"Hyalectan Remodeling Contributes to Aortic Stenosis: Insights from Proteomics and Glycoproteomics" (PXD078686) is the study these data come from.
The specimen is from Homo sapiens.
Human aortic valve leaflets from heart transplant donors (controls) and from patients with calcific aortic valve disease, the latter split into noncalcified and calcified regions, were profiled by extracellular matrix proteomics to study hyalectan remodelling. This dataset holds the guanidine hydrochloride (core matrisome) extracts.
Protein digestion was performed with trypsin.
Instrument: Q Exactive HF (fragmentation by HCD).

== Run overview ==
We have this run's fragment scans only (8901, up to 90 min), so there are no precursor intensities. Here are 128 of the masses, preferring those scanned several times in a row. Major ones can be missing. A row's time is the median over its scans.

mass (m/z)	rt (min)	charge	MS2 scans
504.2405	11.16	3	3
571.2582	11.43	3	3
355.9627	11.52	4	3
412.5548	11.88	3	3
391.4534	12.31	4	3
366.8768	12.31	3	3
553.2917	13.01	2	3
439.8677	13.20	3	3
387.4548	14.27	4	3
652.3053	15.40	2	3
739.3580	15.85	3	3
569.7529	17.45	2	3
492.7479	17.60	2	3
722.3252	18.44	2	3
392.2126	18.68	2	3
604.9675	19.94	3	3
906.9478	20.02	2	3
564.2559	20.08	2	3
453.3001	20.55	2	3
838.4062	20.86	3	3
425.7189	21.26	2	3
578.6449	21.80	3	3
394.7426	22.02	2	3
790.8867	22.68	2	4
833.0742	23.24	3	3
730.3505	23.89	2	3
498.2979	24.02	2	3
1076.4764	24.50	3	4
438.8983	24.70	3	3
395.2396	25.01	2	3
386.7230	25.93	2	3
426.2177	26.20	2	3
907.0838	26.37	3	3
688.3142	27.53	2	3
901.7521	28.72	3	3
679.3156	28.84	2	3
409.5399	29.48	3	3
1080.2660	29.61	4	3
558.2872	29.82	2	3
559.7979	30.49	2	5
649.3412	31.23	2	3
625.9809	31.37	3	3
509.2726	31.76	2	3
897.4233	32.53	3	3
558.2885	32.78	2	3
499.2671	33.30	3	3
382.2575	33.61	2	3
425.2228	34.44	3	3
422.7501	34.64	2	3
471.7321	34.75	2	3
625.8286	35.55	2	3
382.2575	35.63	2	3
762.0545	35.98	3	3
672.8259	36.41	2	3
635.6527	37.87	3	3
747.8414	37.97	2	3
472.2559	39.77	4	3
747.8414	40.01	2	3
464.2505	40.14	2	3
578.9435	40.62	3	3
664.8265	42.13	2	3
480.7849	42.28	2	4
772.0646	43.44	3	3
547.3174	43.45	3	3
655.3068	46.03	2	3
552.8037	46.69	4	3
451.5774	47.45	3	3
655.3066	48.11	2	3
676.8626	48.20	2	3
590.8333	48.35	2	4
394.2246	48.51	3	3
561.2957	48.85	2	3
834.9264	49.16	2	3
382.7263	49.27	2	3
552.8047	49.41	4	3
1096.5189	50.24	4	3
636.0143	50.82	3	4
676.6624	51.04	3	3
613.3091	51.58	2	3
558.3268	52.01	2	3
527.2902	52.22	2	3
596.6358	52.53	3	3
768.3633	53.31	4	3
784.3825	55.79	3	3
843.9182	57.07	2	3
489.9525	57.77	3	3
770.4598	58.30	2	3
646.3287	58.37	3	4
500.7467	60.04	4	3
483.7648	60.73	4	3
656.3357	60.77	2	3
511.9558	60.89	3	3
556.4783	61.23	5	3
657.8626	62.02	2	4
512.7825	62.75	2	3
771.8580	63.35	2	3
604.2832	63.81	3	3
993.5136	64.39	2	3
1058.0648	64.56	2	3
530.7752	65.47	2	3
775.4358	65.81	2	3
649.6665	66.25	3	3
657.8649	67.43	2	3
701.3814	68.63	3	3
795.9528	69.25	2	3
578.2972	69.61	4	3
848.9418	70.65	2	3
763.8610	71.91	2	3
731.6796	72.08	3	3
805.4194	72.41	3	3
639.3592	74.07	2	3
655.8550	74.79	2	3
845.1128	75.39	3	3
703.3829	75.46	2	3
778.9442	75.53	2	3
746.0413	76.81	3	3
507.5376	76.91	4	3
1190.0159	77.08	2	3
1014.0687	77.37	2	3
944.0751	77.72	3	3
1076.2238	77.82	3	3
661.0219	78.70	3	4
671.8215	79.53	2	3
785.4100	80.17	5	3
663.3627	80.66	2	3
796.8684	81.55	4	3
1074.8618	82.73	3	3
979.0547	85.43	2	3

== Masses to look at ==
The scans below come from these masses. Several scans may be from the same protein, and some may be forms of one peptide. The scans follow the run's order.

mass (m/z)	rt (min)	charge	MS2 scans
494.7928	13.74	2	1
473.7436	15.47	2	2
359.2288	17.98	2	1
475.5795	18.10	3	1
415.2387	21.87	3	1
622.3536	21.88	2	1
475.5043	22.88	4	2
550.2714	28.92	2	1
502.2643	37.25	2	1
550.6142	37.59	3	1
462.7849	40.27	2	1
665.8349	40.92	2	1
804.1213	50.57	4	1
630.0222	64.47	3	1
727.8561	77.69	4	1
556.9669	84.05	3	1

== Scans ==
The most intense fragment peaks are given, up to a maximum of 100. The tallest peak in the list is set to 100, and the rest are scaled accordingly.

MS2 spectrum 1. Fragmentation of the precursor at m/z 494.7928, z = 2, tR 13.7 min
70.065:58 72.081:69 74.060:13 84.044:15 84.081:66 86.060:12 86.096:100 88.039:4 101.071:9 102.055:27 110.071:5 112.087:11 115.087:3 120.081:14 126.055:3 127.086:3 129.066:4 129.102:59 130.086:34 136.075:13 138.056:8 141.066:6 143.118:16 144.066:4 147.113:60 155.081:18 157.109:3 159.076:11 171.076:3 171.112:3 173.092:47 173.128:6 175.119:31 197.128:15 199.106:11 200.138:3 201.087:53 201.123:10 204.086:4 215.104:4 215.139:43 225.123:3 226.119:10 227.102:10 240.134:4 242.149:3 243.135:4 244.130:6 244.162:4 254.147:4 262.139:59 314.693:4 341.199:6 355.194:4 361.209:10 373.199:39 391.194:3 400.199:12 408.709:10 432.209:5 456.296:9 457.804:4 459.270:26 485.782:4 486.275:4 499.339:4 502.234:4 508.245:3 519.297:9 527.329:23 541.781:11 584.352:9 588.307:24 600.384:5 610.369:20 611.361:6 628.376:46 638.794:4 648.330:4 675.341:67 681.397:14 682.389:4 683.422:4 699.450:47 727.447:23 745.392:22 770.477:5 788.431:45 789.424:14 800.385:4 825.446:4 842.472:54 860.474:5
Identified fragments: 86.096: Imm-L/I | 72.081: Imm-V | 84.081: Imm-K-NH3 | 147.113: y(1) | 262.139: y(2) | 129.102: y(1)-H2O | 842.472: b(8) | 699.450: a(7) | 628.376: b(6) | 130.086: y(1)-NH3 | 527.329: b(5) | 727.447: b(7) | 610.369: b(6)-H2O | 74.060: Imm-T | 112.087: Imm-R-NH3 | 361.209: y(3) | 456.296: b(4) | 244.130: y(2)-H2O | 600.384: a(6) | 88.039: Imm-D | 825.446: b(8)-NH3 | 485.782: parent-H2O++ | 314.693: b(6)++ | 499.339: a(5) | 486.275: parent-NH3++
Candidates:
* RVSLATVDK | 99%
From: Selenoprotein P (SELENOP, P49908)

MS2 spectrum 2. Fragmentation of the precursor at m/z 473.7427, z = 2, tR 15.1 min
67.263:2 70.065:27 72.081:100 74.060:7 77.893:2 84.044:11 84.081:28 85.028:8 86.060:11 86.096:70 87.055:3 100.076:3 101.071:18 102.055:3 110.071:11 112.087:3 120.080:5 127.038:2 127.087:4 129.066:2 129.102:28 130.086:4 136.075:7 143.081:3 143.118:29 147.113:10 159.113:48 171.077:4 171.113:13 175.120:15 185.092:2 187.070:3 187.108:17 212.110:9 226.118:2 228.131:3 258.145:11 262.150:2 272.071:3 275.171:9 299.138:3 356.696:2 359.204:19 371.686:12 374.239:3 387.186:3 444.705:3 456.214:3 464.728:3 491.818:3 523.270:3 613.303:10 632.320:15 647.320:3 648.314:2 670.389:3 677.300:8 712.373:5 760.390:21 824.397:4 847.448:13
Identified fragments: 72.081: Imm-V | 86.096: Imm-L/I | 159.113: a(2) | 70.065: Imm-P | 760.390: y(6) | 359.204: y(3) | 101.071: Imm-Q | 187.108: b(2) | 632.320: y(5) | 175.120: y(1) | 371.686: y(6)-H2O++ | 84.044: Imm-Q-NH3 | 228.131: y(4)-NH3++ | 112.087: Imm-R-NH3 | 262.150: y(2) | 185.092: internal-PS
Candidates:
* SVQC(+57.02)LPSR | 95%
From: Sushi repeat-containing protein SRPX2 (SRPX2, O60687)

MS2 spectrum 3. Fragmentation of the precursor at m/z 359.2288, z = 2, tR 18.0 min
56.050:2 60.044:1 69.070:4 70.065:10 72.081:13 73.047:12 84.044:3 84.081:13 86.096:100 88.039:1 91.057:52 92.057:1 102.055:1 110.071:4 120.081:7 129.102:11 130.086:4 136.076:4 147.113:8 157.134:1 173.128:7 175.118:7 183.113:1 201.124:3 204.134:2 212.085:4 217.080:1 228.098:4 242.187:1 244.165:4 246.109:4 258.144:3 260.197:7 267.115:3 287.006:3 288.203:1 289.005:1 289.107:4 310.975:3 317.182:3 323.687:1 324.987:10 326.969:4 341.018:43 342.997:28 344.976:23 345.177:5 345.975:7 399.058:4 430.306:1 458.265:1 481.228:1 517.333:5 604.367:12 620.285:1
Identified fragments: 86.096: Imm-L/I | 84.081: Imm-K-NH3 | 72.081: Imm-V | 604.367: y(6) | 129.102: y(1)-H2O | 147.113: y(1) | 260.197: y(2) | 173.128: a(2) | 345.177: internal-SSAV | 517.333: y(5) | 130.086: y(1)-NH3 | 246.109: internal-SSA | 228.098: internal-SSA-H2O | 258.144: internal-SAV | 201.124: b(2) | 458.265: b(5) | 183.113: b(2)-H2O | 430.306: y(4) | 242.187: y(2)-H2O | 60.044: Imm-S
Candidates:
* ISSAVLK | 98%
From: NADH dehydrogenase [ubiquinone] 1 alpha subcomplex subunit 8 (NDUFA8, P51970)

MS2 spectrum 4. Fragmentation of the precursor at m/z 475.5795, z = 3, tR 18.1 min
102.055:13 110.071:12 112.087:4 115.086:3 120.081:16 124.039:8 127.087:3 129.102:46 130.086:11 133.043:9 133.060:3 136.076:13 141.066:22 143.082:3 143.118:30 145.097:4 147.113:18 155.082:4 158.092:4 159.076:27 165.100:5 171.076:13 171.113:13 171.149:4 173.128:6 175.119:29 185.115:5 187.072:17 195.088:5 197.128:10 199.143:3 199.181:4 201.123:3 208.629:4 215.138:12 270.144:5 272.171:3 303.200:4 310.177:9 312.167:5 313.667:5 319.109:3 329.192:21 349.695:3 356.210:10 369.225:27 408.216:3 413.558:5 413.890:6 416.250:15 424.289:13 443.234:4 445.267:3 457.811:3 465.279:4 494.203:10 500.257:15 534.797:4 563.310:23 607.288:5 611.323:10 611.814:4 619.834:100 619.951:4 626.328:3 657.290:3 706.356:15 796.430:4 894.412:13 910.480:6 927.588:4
Identified fragments: no ion series assigned
Candidates: no confident match

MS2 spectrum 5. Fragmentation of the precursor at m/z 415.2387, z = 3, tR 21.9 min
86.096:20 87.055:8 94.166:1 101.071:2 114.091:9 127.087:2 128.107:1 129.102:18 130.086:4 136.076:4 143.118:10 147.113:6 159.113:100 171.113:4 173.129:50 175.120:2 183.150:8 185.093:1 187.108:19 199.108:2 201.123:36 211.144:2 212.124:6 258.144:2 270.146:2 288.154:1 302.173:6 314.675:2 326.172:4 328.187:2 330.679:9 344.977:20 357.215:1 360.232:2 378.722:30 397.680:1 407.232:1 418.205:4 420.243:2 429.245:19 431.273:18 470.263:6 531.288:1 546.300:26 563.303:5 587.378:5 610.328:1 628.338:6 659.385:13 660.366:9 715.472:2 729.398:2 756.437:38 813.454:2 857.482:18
Identified fragments: 159.113: a(2) | 173.129: internal-VT-CO | 756.437: y(7) | 201.123: internal-VT | 378.722: y(7)++ | 546.300: y(5) | 86.096: Imm-L/I | 187.108: b(2) | 429.245: y(8)++ | 431.273: y(4) | 129.102: y(1)-H2O | 857.482: y(8) | 659.385: y(6) | 183.150: internal-PL-CO | 147.113: y(1) | 302.173: internal-TVT | 470.263: b(5)-H2O | 130.086: y(1)-NH3 | 326.172: internal-PLD | 171.113: internal-TP-CO | 270.146: b(3)-H2O | 420.243: y(8)-H2O++ | 211.144: internal-PL | 360.232: y(3) | 199.108: internal-TP | 610.328: internal-PLDAGR | 288.154: b(3)
Candidates:
* SVTVTPLDAGRK | 99%
From: Tenascin-X (TNXB, P22105)

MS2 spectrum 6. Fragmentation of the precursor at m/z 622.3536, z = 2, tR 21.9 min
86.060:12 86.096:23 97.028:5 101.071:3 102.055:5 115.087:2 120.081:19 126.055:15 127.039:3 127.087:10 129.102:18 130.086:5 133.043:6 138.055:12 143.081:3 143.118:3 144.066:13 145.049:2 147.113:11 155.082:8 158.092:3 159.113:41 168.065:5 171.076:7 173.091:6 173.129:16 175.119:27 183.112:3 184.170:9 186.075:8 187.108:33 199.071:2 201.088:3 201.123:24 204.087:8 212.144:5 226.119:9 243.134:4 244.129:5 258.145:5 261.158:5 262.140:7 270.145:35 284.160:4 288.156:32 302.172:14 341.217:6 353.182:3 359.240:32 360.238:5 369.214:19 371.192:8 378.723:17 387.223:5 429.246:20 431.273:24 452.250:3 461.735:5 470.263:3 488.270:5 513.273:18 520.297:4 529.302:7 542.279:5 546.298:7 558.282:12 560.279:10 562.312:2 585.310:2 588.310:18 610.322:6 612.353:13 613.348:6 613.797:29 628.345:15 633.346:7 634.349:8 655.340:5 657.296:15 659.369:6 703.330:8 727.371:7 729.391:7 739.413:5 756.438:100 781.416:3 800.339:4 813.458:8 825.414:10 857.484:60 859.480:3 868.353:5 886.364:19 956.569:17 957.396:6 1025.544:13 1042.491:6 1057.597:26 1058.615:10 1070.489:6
Same neutral mass as scan 5, at another charge and at about the same time. The peaks in common include scan 5's y(1), y(3), y(4), y(5), y(7), y(7)++, y(8) and y(8)++.
Identified fragments: 756.438: y(7) | 857.484: y(8) | 159.113: a(2) | 270.145: b(3)-H2O | 187.108: b(2) | 288.156: b(3) | 1057.597: y(10) | 201.123: internal-VT | 431.273: y(4) | 86.096: Imm-L/I | 429.246: y(8)++ | 369.214: b(4)-H2O | 129.102: y(1)-H2O | 378.723: y(7)++ | 173.129: internal-VT-CO | 302.172: internal-TVT | 147.113: y(1) | 546.298: y(5) | 529.302: y(10)++ | 613.348: parent-H2O++ | 739.413: y(7)-NH3 | 488.270: b(5) | 130.086: y(1)-NH3 | 387.223: b(4) | 360.238: y(3) | 520.297: y(10)-H2O++ | 284.160: internal-TVT-H2O | 470.263: b(5)-H2O | 183.112: internal-VT-H2O
Candidates:
* SVTVTPLDAGRK | 99%
From: Tenascin-X (TNXB, P22105)

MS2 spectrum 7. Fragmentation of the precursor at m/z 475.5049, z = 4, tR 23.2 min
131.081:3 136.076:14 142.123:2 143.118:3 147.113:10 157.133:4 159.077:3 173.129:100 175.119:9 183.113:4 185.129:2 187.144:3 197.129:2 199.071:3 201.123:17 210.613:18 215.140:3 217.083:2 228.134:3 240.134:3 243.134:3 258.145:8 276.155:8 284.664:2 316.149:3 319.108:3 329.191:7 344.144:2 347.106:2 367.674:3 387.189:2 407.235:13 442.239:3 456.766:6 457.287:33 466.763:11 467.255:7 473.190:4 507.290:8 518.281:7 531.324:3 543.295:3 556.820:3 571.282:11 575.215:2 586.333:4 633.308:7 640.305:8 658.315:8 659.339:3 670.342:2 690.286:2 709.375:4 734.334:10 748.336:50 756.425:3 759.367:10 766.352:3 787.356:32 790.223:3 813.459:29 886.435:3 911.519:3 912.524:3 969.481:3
Identified fragments: 457.287: y(4) | 787.356: b(7) | 813.459: y(8) | 407.235: y(8)++ | 571.282: b(5) | 147.113: y(1) | 759.367: a(7) | 258.145: internal-TVG | 507.290: y(10)++ | 640.305: b(6)-H2O | 658.315: b(6) | 456.766: y(9)++ | 586.333: y(5) | 912.524: y(9) | 240.134: internal-TVG-H2O | 228.134: internal-GGL | 886.435: b(8) | 442.239: b(4) | 556.820: y(11)++ | 316.149: internal-SEV | 756.425: y(7) | 284.664: y(5)-H2O++
Candidates:
* VRGEESEVTVGGLEPGRK | 99%
From: Tenascin-X (TNXB, P22105)

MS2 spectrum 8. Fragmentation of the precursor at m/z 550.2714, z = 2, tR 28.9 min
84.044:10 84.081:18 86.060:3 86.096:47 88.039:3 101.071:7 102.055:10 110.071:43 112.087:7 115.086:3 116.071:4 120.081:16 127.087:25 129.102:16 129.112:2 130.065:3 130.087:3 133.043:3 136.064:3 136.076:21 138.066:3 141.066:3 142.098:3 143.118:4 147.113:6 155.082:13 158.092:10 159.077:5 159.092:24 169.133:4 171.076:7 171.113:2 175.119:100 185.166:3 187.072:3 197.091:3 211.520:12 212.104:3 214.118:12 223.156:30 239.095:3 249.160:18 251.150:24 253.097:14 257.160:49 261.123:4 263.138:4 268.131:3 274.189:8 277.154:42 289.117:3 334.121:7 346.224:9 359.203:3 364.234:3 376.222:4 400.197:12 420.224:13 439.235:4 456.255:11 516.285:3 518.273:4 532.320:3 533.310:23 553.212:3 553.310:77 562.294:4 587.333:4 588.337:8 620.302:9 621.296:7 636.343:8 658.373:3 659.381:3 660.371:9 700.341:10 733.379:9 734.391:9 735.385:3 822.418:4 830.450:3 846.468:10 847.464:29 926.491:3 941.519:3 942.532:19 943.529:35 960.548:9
Identified fragments: 175.119: y(1) | 553.310: y(5) | 277.154: y(5)++ | 159.092: Imm-W | 400.197: b(3) | 214.118: b(2) | 456.255: y(4) | 700.341: y(6) | 158.092: y(1)-NH3 | 636.343: y(6)-CH4SO | 112.087: Imm-R-NH3 | 822.418: y(7)-CH4SO | 518.273: parent-CH4SO++ | 359.203: y(3) | 197.091: b(2)-NH3 | 129.112: Imm-R
Candidates:
* VNWM(+15.99)PPPSR | 99%
From: Tenascin-X (TNXB, P22105) (or a close relative)
Further peaks fit a co-eluting peptide: HLLIGVSSDR/2 at m/z 548.81, with 251.150: b(2) | 364.234: b(3) | 620.302: y(6) | 733.379: y(7) | 846.468: y(8)

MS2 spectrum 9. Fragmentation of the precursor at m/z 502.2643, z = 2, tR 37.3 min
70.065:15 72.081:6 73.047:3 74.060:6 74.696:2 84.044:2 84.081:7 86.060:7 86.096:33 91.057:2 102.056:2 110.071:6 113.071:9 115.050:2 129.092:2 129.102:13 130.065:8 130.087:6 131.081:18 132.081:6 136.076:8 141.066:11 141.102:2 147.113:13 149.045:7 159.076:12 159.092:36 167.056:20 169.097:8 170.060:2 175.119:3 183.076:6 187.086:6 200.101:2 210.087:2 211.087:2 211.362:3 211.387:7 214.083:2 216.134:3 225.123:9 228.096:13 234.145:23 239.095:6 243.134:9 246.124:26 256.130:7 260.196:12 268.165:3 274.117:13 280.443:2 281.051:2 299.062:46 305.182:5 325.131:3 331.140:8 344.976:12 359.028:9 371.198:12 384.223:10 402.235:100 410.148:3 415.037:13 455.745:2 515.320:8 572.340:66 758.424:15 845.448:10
Identified fragments: 402.235: y(4) | 572.340: y(6) | 159.092: Imm-W | 86.096: Imm-L/I | 246.124: internal-SW-CO | 234.145: y(2) | 131.081: a(2) | 758.424: y(7) | 70.065: Imm-P | 274.117: internal-SW | 228.096: b(3)-H2O | 147.113: y(1) | 129.102: y(1)-H2O | 371.198: y(7)-NH3++ | 159.076: b(2) | 141.066: b(2)-H2O | 845.448: y(8) | 384.223: y(4)-H2O | 169.097: internal-PA | 331.140: internal-SWG | 515.320: y(5) | 84.081: Imm-K-NH3 | 256.130: internal-PAS | 130.087: y(1)-NH3 | 74.060: Imm-T | 305.182: y(3) | 216.134: y(2)-H2O | 268.165: internal-GLP | 141.102: internal-PA-CO
Candidates:
* GTSWGLPASK | 99%
From: Tenascin-X (TNXB, P22105)

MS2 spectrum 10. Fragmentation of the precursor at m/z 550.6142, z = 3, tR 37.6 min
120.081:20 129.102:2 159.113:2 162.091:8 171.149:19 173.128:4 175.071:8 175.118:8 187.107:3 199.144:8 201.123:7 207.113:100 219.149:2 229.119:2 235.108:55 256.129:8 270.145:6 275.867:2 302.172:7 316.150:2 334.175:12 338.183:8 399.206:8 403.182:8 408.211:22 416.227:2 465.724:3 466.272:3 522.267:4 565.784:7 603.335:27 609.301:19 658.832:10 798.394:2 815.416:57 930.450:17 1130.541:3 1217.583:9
Identified fragments: 207.113: a(2) | 815.416: y(6) | 235.108: b(2) | 603.335: y(4) | 408.211: y(6)++ | 120.081: Imm-F | 609.301: y(10)++ | 171.149: internal-VV-CO | 930.450: y(7) | 334.175: b(3) | 658.832: y(11)++ | 1217.583: y(10) | 403.182: internal-SSLD | 199.144: internal-VV | 175.118: y(1) | 338.183: y(2) | 175.071: internal-SS | 399.206: y(6)-H2O++ | 302.172: y(4)++ | 201.123: internal-SL | 565.784: y(9)++ | 173.128: internal-SL-CO | 522.267: y(8)++ | 465.724: y(7)++ | 466.272: y(3) | 187.107: internal-VS | 159.113: internal-VS-CO | 316.150: internal-SLD | 798.394: y(6)-NH3 | 229.119: internal-LD
Candidates:
* SFVVSSLDPDHKYR | 99%
From: Tenascin-X (TNXB, P22105)

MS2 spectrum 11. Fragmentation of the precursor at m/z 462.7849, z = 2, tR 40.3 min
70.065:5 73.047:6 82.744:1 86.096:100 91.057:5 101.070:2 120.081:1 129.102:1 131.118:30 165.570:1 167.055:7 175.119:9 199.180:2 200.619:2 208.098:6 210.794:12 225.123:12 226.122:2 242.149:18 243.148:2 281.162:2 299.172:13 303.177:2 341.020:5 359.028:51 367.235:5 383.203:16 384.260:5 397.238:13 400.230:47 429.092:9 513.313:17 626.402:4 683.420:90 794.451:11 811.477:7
Identified fragments: 86.096: Imm-L/I | 683.420: y(7) | 400.230: y(4) | 242.149: b(2) | 513.313: y(5) | 383.203: y(4)-NH3 | 299.172: b(3) | 225.123: b(2)-NH3 | 794.451: y(8)-NH3 | 175.119: y(1) | 811.477: y(8) | 70.065: Imm-P | 626.402: y(6) | 101.070: Imm-Q | 303.177: y(3) | 200.619: y(4)++ | 281.162: b(3)-H2O
Candidates:
* LQGLIPGAR | 99%
From: Tenascin-X (TNXB, P22105)

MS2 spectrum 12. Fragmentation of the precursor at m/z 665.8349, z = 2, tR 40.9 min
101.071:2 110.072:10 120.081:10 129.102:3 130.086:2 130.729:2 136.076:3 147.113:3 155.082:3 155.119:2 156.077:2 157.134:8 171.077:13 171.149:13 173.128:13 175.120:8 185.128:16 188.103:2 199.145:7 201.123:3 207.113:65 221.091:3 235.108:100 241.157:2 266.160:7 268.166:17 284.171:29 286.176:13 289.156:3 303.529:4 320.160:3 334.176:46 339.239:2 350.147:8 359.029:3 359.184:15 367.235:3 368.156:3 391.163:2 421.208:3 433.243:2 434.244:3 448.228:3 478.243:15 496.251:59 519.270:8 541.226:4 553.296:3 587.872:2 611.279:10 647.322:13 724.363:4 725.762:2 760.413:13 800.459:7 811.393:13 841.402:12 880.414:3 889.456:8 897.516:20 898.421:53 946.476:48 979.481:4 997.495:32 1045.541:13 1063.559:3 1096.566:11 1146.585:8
Relative to scan 10, this peptide measures about 319.17 Da lighter. Recurring here: scan 10's b(2) and b(3). Moved by the same mass: scan 10's y(4) to 284.171 (y(2) here), y(6) to 496.251 (y(4) here), y(7) to 611.279 (y(5) here), y(10) to 898.421 (y(8) here).
Identified fragments: 235.108: b(2) | 207.113: a(2) | 496.251: y(4) | 898.421: y(8) | 334.176: b(3) | 997.495: y(9) | 284.171: y(2) | 268.166: internal-VVS-H2O | 478.243: y(4)-H2O | 811.393: y(7) | 173.128: internal-SL-CO | 286.176: internal-VVS | 171.149: internal-VV-CO | 1096.566: y(10) | 120.081: Imm-F | 110.072: Imm-H | 611.279: y(5) | 350.147: internal-PDH | 266.160: y(2)-H2O | 199.145: internal-VV | 724.363: y(6) | 979.481: y(9)-H2O | 201.123: internal-SL | 880.414: y(8)-H2O | 129.102: y(1)-H2O | 147.113: y(1) | 433.243: b(4) | 130.086: y(1)-NH3
Candidates:
* SFVVSSLDPDHK | 99%
From: Tenascin-X (TNXB, P22105)

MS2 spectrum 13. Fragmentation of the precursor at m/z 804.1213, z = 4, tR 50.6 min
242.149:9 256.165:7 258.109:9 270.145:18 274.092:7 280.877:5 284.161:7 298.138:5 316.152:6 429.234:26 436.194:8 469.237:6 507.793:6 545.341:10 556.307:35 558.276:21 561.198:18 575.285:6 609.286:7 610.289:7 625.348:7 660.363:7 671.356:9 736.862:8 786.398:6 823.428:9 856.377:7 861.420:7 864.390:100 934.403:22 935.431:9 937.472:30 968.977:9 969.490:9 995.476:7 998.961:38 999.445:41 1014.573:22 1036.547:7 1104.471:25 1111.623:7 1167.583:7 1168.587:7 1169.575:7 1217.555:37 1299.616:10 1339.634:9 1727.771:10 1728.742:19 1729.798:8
Identified fragments: 864.390: y(15)++ | 998.961: y(18)++ | 1217.555: b(14) | 937.472: y(7) | 1104.471: b(13) | 934.403: b(11) | 561.198: internal-P(+15.99)GSMGD | 270.145: internal-P(+15.99)GV | 545.341: y(4) | 1727.771: y(15) | 258.109: internal-GSP(+15.99) | 1339.634: y(11) | 823.428: y(6) | 436.194: b(5) | 660.363: y(5) | 284.161: internal-P(+15.99)GL | 1036.547: y(8) | 1168.587: y(9) iso1 | 1167.583: y(9) | 609.286: b(14)++ | 575.285: y(9)-H2O++ | 469.237: y(7)++
Candidates:
* GHP(+15.99)GAP(+15.99)GPSGSP(+15.99)GLP(+15.99)GVP(+15.99)GSMGDMVNYDEIKR | 35%
From: Collagen alpha-1(XVI) chain (COL16A1, Q07092), if the peptide is right

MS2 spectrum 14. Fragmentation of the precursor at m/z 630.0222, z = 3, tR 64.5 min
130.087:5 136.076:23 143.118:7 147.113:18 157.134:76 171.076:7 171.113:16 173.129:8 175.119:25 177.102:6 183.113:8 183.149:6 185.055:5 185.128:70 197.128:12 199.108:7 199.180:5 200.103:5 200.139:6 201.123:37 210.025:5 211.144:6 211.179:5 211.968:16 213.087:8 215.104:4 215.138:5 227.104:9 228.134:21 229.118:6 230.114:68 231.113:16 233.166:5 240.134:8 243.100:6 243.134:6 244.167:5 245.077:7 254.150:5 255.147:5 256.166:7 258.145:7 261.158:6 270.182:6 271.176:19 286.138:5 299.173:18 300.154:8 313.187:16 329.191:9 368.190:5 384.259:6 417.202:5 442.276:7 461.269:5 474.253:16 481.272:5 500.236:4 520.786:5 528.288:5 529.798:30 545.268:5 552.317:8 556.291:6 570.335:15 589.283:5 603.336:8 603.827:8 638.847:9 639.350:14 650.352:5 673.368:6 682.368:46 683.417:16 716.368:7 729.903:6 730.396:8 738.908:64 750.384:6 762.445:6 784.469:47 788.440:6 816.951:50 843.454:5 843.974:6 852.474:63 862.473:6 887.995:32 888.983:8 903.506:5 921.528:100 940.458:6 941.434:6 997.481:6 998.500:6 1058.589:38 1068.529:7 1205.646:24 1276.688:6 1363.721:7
Identified fragments: 921.528: y(8) | 157.134: a(2) | 185.128: b(2) | 738.908: y(13)++ | 852.474: y(16)++ | 816.951: y(15)++ | 784.469: y(7) | 682.368: y(12)++ | 1058.589: y(9) | 201.123: internal-LS | 887.995: y(17)++ | 529.798: y(9)++ | 175.119: y(1) | 1205.646: b(12) | 228.134: internal-AGV | 299.173: internal-QLG | 313.187: b(4) | 171.113: internal-LG | 683.417: b(8) | 570.335: y(5) | 197.128: internal-TL-H2O | 638.847: y(11)++ | 329.191: y(3) | 603.336: b(12)++ | 730.396: y(13)-NH3++ | 173.129: internal-LS-CO | 183.113: internal-LS-H2O | 1363.721: y(12) | 143.118: internal-LG-CO | 256.166: b(3) | 442.276: y(4) | 729.903: y(13)-H2O++ | 1276.688: y(11) | 270.182: internal-GVL | 673.368: y(12)-H2O++ | 788.440: y(14)++ | 843.454: y(16)-H2O++ | 903.506: y(8)-H2O | 255.147: y(2)-NH3 | 461.269: y(8)++ | 215.138: internal-TL | 200.103: internal-AAG | 520.786: y(9)-H2O++
Candidates:
* LAAGVLSAFHHTLQLGPR | 99%
From: Interleukin-17D (IL17D, Q8TAD2)

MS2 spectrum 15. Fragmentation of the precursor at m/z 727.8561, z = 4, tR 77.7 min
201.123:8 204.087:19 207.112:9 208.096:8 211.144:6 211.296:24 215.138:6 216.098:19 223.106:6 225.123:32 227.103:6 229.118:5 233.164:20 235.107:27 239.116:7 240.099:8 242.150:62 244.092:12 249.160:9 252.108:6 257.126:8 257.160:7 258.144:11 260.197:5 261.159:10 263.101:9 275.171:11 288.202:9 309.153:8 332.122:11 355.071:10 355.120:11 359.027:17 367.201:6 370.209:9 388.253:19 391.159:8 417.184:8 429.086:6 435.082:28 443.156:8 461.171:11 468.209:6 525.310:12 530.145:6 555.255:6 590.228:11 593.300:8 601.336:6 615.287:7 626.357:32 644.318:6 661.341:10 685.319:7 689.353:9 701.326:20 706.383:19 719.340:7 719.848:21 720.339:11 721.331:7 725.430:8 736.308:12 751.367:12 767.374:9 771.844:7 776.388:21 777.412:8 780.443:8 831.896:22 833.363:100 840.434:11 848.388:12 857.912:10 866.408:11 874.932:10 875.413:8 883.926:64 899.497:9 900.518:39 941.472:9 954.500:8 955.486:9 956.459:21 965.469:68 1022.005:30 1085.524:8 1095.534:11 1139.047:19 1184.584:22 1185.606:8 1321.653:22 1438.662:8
Identified fragments: 242.150: b(2) | 225.123: b(2)-NH3 | 626.357: y(5) | 1321.653: y(11) | 1184.584: y(10) | 701.326: b(6)-H2O | 388.253: y(3) | 525.310: y(4) | 848.388: b(7)-H2O | 866.408: b(7) | 258.144: y(2)-NH3 | 275.171: y(2) | 720.339: b(6) iso1 | 661.341: y(11)++ | 370.209: b(3) | 1085.524: y(18)-H2O++ | 391.159: internal-QDF | 954.500: y(8) | 725.430: y(6) | 257.160: y(2)-H2O | 719.340: b(6) | 615.287: b(5)-NH3 | 468.209: b(4)-NH3
Candidates:
* LQQDFSFLYSQLN(+0.98)HTENDVTHLQK with an M+2 precursor | 60%
* LQQDFSFLYSQ(+0.98)LNHTENDVTHLQK with an M+2 precursor | 15%
* LQQDFSFLYSQLNHTENDVTHLQK with an M+3 precursor | 10%
A deamidated peptide is hard to tell from a heavier isotope of the unmodified one.
From: EMILIN-2 (EMILIN2, Q9BXX0)

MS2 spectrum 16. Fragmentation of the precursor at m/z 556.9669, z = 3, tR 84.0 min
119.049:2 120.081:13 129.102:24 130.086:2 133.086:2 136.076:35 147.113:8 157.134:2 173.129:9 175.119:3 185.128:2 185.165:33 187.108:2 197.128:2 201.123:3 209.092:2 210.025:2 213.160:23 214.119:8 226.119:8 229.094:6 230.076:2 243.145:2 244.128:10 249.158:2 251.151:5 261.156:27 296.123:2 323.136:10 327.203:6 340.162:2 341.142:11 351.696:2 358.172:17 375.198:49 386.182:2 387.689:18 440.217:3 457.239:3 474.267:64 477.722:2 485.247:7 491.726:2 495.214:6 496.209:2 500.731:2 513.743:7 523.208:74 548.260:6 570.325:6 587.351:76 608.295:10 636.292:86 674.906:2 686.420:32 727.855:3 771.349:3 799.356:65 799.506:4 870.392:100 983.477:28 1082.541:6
Identified fragments: 870.392: b(8) | 587.351: y(5) | 474.267: y(4) | 686.420: y(6) | 983.477: b(9) | 1082.541: b(10) | 570.325: y(5)-NH3 | 799.506: y(7) | 175.119: y(1) | 457.239: y(4)-NH3
Candidates:
* EQRNGPGMLVLTPTR | 90%
From: Probable ATP-dependent RNA helicase DDX53 (DDX53, Q86TM3)

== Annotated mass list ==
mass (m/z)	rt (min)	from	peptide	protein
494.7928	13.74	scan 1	RVSLATVDK	SELENOP
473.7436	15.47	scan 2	SVQC(+57.02)LPSR	SRPX2
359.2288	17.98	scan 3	ISSAVLK	NDUFA8
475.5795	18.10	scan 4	unlabelled	-
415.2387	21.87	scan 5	SVTVTPLDAGRK	TNXB
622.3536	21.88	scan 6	SVTVTPLDAGRK	TNXB
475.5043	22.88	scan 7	VRGEESEVTVGGLEPGRK	TNXB
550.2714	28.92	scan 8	VNWM(+15.99)PPPSR	TNXB (or a close relative)
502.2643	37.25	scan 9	GTSWGLPASK	TNXB
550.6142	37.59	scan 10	SFVVSSLDPDHKYR	TNXB
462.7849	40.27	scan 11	LQGLIPGAR	TNXB
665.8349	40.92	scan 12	SFVVSSLDPDHK	TNXB
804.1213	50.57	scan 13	GHP(+15.99)GAP(+15.99)GPSGSP(+15.99)GLP(+15.99)GVP(+15.99)GSMGDMVNYDEIKR (only a guess)	COL16A1, if the peptide is right
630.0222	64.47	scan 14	LAAGVLSAFHHTLQLGPR	IL17D
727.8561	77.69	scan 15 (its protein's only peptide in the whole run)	LQQDFSFLYSQLN(+0.98)HTENDVTHLQK with an M+2 precursor (uncertain)	EMILIN2 (rests on one peptide)
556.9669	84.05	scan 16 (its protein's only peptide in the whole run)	EQRNGPGMLVLTPTR	DDX53 (rests on one peptide)

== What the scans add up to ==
- Scans 5, 6, 7, 8, 9, 10, 11 and 12: 7 peptides of Tenascin-X (TNXB, P22105). These scans cover residues 825-834, 1211-1224, 1725-1736, 2782-2799, 3774-3782 and 3812-3820 of its 4244 residues. 1 of the peptides could also come from a close relative.